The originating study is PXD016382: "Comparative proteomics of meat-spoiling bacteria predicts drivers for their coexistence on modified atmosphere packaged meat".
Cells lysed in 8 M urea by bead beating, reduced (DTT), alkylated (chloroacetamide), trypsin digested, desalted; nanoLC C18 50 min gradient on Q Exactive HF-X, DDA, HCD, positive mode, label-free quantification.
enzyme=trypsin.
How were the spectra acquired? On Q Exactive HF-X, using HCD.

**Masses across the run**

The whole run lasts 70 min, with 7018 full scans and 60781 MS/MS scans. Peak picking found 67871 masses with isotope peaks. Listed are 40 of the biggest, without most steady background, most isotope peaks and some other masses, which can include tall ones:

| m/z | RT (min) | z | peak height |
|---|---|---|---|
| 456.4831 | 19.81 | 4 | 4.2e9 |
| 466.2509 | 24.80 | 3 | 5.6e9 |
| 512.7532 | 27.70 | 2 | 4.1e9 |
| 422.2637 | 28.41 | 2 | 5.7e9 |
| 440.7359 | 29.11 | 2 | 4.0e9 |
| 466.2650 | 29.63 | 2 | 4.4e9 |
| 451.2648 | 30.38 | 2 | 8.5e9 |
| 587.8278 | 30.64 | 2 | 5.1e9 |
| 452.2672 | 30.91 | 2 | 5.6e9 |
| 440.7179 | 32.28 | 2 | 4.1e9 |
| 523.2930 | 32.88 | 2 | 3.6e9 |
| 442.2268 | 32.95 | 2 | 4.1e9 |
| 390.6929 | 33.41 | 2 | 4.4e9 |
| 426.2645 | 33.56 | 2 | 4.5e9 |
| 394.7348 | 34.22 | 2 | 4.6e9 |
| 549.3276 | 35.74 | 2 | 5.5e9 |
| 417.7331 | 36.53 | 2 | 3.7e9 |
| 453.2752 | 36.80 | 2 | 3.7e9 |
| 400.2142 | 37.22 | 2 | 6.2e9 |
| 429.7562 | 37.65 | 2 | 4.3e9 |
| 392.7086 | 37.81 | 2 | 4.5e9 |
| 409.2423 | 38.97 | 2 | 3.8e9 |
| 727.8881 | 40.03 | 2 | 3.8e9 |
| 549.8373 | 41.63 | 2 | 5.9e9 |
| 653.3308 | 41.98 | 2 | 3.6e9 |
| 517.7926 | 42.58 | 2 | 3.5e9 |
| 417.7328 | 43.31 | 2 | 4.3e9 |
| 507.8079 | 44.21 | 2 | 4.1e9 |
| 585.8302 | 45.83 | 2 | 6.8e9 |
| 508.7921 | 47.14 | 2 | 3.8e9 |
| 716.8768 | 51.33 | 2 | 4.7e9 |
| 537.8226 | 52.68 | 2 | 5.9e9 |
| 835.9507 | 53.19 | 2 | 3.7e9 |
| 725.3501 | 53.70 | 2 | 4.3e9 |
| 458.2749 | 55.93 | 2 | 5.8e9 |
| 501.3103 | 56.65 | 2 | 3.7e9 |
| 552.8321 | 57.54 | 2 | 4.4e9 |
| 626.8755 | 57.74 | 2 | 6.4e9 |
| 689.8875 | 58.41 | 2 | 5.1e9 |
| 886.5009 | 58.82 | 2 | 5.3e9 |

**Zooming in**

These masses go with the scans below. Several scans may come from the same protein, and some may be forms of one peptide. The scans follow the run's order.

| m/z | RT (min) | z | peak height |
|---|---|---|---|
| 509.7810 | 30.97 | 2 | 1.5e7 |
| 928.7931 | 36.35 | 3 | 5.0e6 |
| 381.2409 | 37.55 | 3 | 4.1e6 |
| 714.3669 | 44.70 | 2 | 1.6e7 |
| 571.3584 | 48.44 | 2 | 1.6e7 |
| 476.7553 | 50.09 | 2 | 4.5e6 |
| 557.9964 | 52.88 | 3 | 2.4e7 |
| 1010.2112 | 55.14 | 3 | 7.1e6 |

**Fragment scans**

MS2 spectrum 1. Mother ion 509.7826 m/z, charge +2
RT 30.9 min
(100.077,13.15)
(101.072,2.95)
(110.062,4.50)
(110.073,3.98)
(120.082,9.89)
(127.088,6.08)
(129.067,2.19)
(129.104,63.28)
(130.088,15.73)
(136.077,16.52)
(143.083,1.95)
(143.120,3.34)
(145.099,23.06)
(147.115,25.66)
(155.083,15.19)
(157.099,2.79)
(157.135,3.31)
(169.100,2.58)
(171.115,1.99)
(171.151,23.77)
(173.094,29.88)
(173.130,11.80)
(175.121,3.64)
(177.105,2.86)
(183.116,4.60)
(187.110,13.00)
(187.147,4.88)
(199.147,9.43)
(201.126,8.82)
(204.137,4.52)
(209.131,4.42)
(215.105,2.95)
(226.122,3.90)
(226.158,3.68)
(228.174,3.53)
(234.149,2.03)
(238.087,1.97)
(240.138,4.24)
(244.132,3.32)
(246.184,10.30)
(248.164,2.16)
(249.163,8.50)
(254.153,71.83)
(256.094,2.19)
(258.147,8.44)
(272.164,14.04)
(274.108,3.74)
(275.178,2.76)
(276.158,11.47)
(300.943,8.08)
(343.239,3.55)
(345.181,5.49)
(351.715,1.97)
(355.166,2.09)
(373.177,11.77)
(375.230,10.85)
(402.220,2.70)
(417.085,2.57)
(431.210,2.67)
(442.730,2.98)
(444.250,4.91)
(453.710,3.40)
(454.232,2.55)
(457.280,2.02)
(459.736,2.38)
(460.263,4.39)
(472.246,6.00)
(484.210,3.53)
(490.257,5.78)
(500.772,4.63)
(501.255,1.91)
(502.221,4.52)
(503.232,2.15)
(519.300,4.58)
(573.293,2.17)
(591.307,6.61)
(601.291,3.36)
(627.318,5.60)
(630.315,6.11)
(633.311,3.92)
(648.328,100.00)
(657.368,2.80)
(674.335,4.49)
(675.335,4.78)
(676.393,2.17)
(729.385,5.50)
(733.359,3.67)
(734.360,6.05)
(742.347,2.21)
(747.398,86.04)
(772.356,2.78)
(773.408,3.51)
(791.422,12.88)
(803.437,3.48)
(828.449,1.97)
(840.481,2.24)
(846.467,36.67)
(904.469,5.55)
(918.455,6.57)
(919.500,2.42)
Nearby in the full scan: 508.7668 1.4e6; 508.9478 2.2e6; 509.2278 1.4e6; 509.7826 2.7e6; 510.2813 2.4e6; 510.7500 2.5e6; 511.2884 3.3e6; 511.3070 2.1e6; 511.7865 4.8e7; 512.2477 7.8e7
Ions assigned: [(129.10, "y1-H2O"), (130.09, "y1-NH3"), (145.10, "a2"), (147.12, "y1"), (155.08, "b2-H2O"), (157.10, "VG internal"), (171.15, "VV-CO internal"), (173.09, "b2"), (173.13, "TV-CO internal"), (183.12, "TV-H2O internal"), (187.11, "DV-CO internal"), (199.15, "VV internal"), (201.13, "TV internal"), (215.11, "DV internal"), (254.15, "b3-H2O"), (256.09, "GTD-H2O internal"), (258.15, "y2-H2O"), (272.16, "b3"), (274.11, "GTD internal"), (276.16, "y2"), (373.18, "VGTD internal"), (375.23, "y3"), (472.25, "y4-H2O"), (490.26, "y4"), (500.77, "p-H2O++"), (573.29, "y5-H2O"), (591.31, "y5"), (630.32, "y6-H2O"), (648.33, "y6"), (729.39, "y7-H2O"), (747.40, "y7"), (828.45, "y8-H2O"), (846.47, "y8")]
Sequence: ATVVGTDVEK 0.99

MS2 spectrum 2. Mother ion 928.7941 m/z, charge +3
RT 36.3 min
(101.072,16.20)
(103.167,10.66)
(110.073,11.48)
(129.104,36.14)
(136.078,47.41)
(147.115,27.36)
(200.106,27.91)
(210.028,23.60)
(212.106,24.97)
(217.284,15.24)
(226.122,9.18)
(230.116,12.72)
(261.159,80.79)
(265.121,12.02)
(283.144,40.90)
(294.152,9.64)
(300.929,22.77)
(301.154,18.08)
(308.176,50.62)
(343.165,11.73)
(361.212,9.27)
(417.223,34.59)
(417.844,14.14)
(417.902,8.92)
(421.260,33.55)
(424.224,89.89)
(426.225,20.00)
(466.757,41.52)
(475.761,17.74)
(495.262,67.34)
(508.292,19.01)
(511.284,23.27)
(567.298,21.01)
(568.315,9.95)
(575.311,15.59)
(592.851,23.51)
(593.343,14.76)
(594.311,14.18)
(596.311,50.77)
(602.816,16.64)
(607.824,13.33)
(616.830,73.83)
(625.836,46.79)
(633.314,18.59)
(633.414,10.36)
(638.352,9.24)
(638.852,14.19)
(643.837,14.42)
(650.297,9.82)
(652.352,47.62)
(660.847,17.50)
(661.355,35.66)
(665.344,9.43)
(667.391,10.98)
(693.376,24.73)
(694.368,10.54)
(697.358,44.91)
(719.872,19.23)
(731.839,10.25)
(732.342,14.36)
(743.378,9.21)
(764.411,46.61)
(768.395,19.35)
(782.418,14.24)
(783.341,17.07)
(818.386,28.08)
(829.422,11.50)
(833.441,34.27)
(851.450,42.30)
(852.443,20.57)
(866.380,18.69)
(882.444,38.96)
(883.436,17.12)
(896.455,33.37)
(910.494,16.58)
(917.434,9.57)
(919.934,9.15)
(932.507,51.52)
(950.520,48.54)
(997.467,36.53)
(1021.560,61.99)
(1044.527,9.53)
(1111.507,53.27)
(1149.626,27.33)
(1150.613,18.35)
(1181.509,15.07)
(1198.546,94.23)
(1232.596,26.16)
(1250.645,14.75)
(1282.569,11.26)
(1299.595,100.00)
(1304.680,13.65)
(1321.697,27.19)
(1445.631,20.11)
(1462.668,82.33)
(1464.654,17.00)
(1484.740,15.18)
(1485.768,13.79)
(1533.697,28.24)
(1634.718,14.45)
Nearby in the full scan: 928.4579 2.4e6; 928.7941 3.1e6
Ions assigned: [(101.07, "immonium Q"), (110.07, "immonium H"), (129.10, "y1-H2O"), (136.08, "immonium Y"), (147.12, "y1"), (200.11, "QA internal"), (212.11, "QT-H2O internal"), (230.12, "QT internal"), (261.16, "y2"), (265.12, "YT internal"), (283.14, "AQT-H2O internal"), (301.15, "AQT internal"), (308.18, "b3"), (417.22, "b9-H2O++"), (421.26, "b4"), (424.22, "y3"), (426.23, "b9++"), (466.76, "b10-H2O++"), (475.76, "b10++"), (495.26, "y4"), (508.29, "b5"), (511.28, "b11++"), (575.31, "b12++"), (596.31, "y5"), (616.83, "b13-H2O++"), (625.84, "b13++"), (650.30, "y12++"), (652.35, "b14-H2O++"), (661.36, "b14++"), (693.38, "b7"), (697.36, "y6"), (731.84, "y13++"), (732.34, "y13++ 13C"), (764.41, "b8"), (768.40, "y7"), (833.44, "b9-H2O"), (851.45, "b9"), (882.44, "y8"), (917.43, "y17++"), (932.51, "b10-H2O"), (950.52, "b10"), (997.47, "y9"), (1021.56, "b11"), (1111.51, "y10"), (1149.63, "b12"), (1181.51, "y11-NH3"), (1198.55, "y11"), (1250.65, "b13"), (1282.57, "y12-NH3"), (1299.60, "y12"), (1304.68, "b14-NH3"), (1321.70, "b14"), (1445.63, "y13-NH3"), (1462.67, "y13"), (1484.74, "b15"), (1533.70, "y14")]
Sequence: VAHISGQASVAQTAYTSNDNATTAYNK isolated at M+1 0.99

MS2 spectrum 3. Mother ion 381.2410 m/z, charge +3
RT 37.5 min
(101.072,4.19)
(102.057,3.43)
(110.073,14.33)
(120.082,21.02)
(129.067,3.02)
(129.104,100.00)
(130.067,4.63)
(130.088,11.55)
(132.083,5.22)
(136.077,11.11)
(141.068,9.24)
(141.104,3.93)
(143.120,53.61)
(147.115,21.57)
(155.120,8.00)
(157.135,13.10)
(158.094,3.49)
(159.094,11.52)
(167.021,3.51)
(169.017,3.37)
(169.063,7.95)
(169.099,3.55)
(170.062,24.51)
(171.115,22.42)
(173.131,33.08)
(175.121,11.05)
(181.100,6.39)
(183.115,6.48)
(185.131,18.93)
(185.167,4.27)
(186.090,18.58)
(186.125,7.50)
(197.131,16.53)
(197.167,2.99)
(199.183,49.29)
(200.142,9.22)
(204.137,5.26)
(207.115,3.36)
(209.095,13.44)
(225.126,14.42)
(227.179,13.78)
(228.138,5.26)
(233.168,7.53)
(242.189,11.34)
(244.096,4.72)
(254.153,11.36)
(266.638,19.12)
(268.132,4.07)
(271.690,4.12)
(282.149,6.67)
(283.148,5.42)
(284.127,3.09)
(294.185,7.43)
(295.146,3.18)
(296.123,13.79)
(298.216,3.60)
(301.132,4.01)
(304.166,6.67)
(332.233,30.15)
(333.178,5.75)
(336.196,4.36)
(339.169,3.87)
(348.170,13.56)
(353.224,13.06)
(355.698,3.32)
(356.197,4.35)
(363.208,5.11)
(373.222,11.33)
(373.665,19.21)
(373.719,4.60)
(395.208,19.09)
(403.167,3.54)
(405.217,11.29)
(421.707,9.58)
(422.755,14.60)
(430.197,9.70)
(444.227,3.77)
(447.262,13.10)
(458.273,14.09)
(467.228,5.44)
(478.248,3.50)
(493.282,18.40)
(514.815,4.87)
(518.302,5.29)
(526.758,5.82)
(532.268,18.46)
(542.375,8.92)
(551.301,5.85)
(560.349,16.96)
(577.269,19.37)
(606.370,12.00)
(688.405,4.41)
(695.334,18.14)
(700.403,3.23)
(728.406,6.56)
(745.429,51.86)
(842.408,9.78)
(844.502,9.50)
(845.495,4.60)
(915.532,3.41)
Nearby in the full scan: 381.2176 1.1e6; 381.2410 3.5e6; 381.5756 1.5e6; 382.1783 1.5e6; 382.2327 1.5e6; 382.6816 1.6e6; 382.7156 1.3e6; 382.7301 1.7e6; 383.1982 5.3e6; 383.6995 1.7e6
Ions assigned: [(101.07, "immonium Q"), (129.10, "y1-H2O"), (130.09, "y1-NH3"), (147.12, "y1"), (199.18, "a2"), (200.14, "y2-H2O"), (227.18, "b2"), (336.20, "y7-NH3++"), (458.27, "y10++"), (514.82, "y11++"), (560.35, "y6"), (688.41, "y7"), (915.53, "y10")]
Sequence: LLGVAQVVGSAK 0.90

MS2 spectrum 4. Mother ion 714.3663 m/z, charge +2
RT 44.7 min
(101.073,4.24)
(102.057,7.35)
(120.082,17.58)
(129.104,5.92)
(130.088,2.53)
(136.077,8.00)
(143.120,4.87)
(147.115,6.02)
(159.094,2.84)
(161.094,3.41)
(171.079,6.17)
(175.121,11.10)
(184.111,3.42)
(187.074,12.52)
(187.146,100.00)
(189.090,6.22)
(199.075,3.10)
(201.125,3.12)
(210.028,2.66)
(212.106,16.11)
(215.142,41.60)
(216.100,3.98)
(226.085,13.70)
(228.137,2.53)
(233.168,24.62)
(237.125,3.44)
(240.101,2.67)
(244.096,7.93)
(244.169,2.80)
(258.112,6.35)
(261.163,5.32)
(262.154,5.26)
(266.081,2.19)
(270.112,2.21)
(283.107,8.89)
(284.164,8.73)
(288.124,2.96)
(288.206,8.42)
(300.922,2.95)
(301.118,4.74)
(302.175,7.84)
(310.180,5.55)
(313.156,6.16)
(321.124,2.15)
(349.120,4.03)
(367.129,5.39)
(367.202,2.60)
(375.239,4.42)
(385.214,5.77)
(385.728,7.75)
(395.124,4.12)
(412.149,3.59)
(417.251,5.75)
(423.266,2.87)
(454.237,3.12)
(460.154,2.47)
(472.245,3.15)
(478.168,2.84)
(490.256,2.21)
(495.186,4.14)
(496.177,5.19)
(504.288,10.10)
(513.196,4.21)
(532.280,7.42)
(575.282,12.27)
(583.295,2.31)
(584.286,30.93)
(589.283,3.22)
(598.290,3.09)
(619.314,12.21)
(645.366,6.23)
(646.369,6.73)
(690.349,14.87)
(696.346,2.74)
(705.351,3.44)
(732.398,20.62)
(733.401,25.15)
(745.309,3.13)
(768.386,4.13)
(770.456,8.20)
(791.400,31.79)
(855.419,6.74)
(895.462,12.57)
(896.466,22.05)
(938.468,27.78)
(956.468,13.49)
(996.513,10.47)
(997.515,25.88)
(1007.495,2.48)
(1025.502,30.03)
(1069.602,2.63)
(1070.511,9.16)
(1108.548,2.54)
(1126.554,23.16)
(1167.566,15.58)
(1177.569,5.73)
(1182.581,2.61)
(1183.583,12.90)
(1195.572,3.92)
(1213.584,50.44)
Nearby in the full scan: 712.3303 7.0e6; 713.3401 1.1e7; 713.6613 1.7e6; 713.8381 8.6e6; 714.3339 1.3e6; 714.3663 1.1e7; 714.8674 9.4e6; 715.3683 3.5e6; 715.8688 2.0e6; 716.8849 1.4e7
Ions assigned: [(102.06, "immonium E"), (120.08, "immonium F"), (161.09, "ST-CO internal"), (171.08, "ST-H2O internal"), (175.12, "y1"), (187.07, "AD internal"), (187.15, "a2"), (189.09, "ST internal"), (201.13, "LS internal"), (215.14, "b2"), (262.15, "y2"), (270.11, "TAD-H2O internal"), (284.16, "b3-H2O"), (288.12, "TAD internal"), (302.18, "b3"), (375.24, "y3"), (385.21, "b4-H2O"), (472.25, "b5-H2O"), (490.26, "b5"), (504.29, "y4"), (598.29, "y11-H2O++"), (619.31, "y5"), (690.35, "y6"), (705.35, "p-H2O++"), (791.40, "y7"), (938.47, "y8"), (1007.50, "y9-H2O"), (1025.50, "y9"), (1108.55, "y10-H2O"), (1126.55, "y10"), (1195.57, "y11-H2O"), (1213.58, "y11")]
Sequence: TLSTSFTADEISR 0.99
Apparently also in the isolation window: ENGETYSLDELR (2+), giving b2 244.10, y2 288.21, b3 301.12, y3 417.25, y4 532.28, y5 645.37, y6 732.40, y7 895.46, y8 996.51, y10 1182.58

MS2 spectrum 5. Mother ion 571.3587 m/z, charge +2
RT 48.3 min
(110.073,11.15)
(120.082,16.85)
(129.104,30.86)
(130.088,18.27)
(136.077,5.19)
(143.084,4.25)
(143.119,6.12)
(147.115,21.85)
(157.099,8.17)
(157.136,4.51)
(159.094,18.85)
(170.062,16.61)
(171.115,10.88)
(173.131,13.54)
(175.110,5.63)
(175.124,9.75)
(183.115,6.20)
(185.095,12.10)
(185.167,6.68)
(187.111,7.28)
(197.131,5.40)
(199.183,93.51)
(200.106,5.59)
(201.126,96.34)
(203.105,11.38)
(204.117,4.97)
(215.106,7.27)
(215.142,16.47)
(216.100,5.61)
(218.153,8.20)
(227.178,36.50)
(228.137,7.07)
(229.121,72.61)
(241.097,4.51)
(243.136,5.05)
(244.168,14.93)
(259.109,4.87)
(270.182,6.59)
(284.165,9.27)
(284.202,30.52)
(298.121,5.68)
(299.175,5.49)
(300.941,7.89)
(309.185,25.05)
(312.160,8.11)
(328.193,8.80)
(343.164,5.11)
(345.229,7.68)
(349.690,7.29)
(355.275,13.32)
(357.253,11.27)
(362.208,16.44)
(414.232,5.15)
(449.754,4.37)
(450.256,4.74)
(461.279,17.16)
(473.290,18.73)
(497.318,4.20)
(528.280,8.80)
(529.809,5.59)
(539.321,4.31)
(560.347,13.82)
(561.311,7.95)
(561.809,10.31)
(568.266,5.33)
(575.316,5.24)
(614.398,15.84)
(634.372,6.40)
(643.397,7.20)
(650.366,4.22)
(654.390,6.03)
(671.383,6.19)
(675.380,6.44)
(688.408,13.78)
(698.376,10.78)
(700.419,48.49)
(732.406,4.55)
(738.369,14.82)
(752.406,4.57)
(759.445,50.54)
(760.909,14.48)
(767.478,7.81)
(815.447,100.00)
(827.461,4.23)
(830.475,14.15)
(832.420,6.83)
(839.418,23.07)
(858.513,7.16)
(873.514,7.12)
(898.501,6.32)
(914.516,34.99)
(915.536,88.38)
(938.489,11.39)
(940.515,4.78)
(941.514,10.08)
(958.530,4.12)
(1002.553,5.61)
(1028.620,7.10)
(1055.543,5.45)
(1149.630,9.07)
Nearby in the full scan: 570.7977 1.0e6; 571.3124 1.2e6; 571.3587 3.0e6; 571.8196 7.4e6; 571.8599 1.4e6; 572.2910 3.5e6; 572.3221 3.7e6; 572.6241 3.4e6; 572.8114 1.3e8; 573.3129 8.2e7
The same neutral mass as scan 3, in a different charge state, but 11 min later. The peaks in common include scan 3's b2, y1, y6, y7 and y10.
Ions assigned: [(129.10, "y1-H2O"), (130.09, "y1-NH3"), (147.12, "y1"), (199.18, "a2"), (201.13, "y2-NH3"), (216.10, "GSA internal"), (218.15, "y2"), (227.18, "b2"), (228.14, "GVA internal"), (270.18, "LGV internal"), (284.20, "b3"), (299.18, "VAQ internal"), (362.21, "y4"), (461.28, "y5"), (560.35, "y6"), (671.38, "y7-NH3"), (688.41, "y7"), (759.45, "y8"), (858.51, "y9"), (915.54, "y10"), (1028.62, "y11")]
Sequence: LLGVAQVVGSAK 0.99
Apparently also in the isolation window: DLVDGAVQGLR (2+), giving b2 229.12, b3 328.19, y3 345.23, y4 473.29, y6 643.40, y7 700.42, y8 815.45, y9 914.52

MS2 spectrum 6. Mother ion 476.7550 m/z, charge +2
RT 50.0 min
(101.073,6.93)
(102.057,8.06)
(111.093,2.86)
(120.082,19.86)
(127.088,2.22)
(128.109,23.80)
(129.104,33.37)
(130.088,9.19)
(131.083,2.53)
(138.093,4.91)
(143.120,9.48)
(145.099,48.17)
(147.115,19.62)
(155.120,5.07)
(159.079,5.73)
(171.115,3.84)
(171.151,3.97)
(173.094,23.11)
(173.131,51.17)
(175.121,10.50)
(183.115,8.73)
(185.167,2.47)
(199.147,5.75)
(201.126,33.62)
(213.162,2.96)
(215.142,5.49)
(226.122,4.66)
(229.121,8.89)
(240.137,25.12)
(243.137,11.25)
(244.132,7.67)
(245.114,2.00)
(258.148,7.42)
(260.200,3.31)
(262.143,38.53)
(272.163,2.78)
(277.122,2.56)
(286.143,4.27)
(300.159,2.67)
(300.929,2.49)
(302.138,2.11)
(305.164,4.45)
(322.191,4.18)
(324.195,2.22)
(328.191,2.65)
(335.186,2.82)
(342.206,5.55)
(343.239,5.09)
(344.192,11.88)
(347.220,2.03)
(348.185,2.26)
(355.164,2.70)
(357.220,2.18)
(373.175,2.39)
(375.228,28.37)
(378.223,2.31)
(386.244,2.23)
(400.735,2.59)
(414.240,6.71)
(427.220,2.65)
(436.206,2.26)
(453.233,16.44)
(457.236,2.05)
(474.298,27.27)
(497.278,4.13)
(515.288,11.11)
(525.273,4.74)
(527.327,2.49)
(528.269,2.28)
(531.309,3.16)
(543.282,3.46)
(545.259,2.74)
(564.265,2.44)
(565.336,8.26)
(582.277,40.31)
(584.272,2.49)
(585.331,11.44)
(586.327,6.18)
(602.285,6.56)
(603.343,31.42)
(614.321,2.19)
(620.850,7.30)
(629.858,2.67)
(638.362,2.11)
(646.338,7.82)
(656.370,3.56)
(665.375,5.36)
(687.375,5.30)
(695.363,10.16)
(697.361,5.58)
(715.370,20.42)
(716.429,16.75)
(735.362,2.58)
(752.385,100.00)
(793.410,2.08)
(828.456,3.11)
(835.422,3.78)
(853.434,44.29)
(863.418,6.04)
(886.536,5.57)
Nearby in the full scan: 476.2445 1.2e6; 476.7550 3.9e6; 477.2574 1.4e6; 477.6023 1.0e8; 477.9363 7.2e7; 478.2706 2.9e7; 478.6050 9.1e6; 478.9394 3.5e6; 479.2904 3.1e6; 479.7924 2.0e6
Ions assigned: [(102.06, "immonium E"), (129.10, "y1-H2O"), (130.09, "y1-NH3"), (147.12, "y1"), (173.13, "a2"), (183.12, "b2-H2O"), (201.13, "b2"), (258.15, "y2-H2O"), (272.16, "b3"), (427.22, "y7++"), (564.27, "b5"), (735.36, "y6-NH3"), (752.39, "y6"), (835.42, "y7-H2O"), (853.43, "y7")]
Sequence: VTAEYIEK 0.50; alternatively none of these 0.50
Apparently also in the isolation window: TAEKDGLLEVLDK (3+), giving b2 173.09, y2 262.14, b3 302.14, y3 375.23, y4 474.30, b5 545.26, b6 602.29, b7 715.37

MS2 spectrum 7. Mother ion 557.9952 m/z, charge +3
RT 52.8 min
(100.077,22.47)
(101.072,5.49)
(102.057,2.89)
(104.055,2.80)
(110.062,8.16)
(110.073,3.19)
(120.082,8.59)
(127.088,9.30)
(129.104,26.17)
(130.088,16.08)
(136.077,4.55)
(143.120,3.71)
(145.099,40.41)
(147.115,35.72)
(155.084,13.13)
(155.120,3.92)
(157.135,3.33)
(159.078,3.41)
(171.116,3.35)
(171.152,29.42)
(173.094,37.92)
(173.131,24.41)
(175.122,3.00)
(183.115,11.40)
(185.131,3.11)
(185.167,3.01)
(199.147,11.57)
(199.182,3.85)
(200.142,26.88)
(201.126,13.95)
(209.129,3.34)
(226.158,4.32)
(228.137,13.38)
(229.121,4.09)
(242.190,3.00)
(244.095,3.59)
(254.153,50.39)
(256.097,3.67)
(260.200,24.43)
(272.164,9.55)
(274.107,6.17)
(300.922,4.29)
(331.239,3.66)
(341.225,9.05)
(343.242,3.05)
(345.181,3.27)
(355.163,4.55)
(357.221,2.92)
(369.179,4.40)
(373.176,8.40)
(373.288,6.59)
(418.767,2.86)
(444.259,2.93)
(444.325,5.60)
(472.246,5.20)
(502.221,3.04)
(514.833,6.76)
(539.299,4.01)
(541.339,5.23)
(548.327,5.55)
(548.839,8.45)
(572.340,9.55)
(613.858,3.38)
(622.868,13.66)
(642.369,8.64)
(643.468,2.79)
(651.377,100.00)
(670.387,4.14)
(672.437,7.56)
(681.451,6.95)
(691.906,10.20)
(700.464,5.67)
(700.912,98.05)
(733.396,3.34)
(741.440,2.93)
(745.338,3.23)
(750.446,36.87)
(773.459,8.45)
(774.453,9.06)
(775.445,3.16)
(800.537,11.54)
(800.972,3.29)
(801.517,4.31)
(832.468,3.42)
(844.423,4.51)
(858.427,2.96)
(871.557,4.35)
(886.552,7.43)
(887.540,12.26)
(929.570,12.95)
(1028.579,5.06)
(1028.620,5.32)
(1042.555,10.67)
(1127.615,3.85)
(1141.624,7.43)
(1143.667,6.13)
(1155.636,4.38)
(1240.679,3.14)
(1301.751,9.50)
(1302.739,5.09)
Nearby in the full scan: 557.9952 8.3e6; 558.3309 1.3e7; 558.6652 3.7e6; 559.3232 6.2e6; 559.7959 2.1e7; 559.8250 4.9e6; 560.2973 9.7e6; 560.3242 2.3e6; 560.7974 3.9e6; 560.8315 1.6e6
Relative to scan 1, this peptide measures about 653.41 Da heavier. The peaks in common include scan 1's b2, b3 and y1. Shifted by that mass: scan 1's y2 to 929.57 (y8 here), y4 to 1143.67 (y10 here), y6 to 1301.75 (y12 here).
Ions assigned: [(102.06, "immonium E"), (129.10, "y1-H2O"), (130.09, "y1-NH3"), (145.10, "a2"), (147.12, "y1"), (155.08, "b2-H2O"), (157.14, "IA-CO internal"), (159.08, "GT internal"), (171.15, "VV-CO internal"), (173.09, "b2"), (173.13, "TV-CO internal"), (183.12, "TV-H2O internal"), (185.13, "IA internal"), (199.15, "VV internal"), (201.13, "TV internal"), (229.12, "VE internal"), (242.19, "y2-H2O"), (254.15, "b3-H2O"), (256.10, "GTD-H2O internal"), (260.20, "y2"), (272.16, "b3"), (274.11, "GTD internal"), (355.16, "EKD-H2O internal"), (357.22, "VEK internal"), (373.18, "EKD internal"), (373.29, "y3"), (444.33, "y4"), (472.25, "DVEK internal"), (514.83, "y9++"), (572.34, "y10++"), (613.86, "y11-H2O++"), (622.87, "y11++"), (642.37, "y12-H2O++"), (651.38, "y12++"), (672.44, "y6"), (691.91, "y13-H2O++"), (700.91, "y13++"), (741.44, "y14-H2O++"), (750.45, "y14++"), (800.54, "y7"), (800.97, "y15++"), (929.57, "y8"), (1143.67, "y10"), (1301.75, "y12")]
Sequence: ATVVGTDVEKDIALIK 0.75; alternatively ATVVGTDVEKDLALIK 0.20

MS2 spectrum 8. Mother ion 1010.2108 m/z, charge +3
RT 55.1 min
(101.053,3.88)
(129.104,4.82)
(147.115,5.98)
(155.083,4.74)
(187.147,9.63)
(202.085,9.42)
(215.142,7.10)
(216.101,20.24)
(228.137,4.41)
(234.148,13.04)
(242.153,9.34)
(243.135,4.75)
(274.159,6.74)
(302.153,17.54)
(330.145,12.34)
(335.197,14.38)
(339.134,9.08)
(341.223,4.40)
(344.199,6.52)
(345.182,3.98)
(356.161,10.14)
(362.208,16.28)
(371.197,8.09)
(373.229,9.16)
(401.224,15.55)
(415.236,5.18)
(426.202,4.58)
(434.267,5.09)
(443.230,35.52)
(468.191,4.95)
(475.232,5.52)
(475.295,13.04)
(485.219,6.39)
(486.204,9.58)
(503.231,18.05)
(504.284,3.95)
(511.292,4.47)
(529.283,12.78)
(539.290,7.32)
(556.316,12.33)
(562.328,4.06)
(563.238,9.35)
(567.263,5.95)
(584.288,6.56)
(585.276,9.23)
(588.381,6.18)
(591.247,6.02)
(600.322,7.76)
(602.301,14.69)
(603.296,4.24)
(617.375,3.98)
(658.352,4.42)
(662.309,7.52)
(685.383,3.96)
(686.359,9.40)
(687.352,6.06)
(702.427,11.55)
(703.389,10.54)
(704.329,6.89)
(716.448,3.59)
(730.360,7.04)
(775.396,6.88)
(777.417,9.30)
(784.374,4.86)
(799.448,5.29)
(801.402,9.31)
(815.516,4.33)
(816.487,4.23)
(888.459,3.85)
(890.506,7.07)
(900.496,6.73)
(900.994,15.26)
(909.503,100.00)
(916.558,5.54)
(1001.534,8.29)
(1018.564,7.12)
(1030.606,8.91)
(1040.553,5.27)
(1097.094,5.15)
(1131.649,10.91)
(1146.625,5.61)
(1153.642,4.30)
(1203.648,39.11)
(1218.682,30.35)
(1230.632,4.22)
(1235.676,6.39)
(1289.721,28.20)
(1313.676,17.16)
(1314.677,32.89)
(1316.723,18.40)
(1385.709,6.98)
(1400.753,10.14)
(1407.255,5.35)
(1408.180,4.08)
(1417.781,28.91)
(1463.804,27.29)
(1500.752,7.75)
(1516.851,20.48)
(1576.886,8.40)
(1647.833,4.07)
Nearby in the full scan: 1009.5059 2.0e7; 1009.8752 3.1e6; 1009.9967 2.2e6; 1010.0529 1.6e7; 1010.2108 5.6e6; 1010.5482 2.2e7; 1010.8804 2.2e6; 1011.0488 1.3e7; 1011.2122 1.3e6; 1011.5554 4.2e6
Ions assigned: [(129.10, "y1-H2O"), (147.12, "y1"), (187.15, "a2"), (215.14, "b2"), (504.28, "y6"), (617.38, "y7"), (704.33, "b7-H2O"), (1040.55, "y21++"), (1097.09, "y22++"), (1153.64, "y23++"), (1407.26, "y28++")]
Sequence: ITN[Deamidated]GTAYIITNNHVVANSDALQVITAGGAK isolated at M+1 0.60; alternatively none of these 0.40

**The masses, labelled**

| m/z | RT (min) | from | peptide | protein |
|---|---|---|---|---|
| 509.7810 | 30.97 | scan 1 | ATVVGTDVEK | Trypsin-like peptidase domain-containing protein (A0AB35G202) |
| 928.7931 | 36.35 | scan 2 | VAHISGQASVAQTAYTSNDNATTAYNK isolated at M+1 | Trypsin-like peptidase domain-containing protein (A0AB35G202) |
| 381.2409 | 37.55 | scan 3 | LLGVAQVVGSAK | Homoserine dehydrogenase (A0AB35G0H6) |
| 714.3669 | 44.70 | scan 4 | TLSTSFTADEISR | Homoserine dehydrogenase (A0AB35G0H6) |
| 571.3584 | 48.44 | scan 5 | LLGVAQVVGSAK | Homoserine dehydrogenase (A0AB35G0H6) |
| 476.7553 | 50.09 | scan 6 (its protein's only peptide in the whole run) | VTAEYIEK (only a guess) | Ascorbate-specific PTS system EIIA component (A0AAW9K742), if the peptide is right (rests on one peptide) |
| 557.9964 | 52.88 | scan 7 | ATVVGTDVEKDIALIK (I or L uncertain) | Trypsin-like peptidase domain-containing protein (A0AB35G202) |
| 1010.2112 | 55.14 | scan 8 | ITN[Deamidated]GTAYIITNNHVVANSDALQVITAGGAK isolated at M+1 (uncertain) | Trypsin-like peptidase domain-containing protein (A0AB35G202), if the peptide is right |

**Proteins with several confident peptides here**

- Scans 1, 2 and 7: 3 peptides of Trypsin-like peptidase domain-containing protein (KII88_08840, A0AB35G202). These scans cover residues 39-65 and 150-165 of its 289 residues. Scan 8 may belong here too.
- Scans 3, 4 and 5: 2 peptides of Homoserine dehydrogenase (KII88_07865, A0AB35G0H6). These scans cover residues 140-152 and 247-258 of its 428 residues.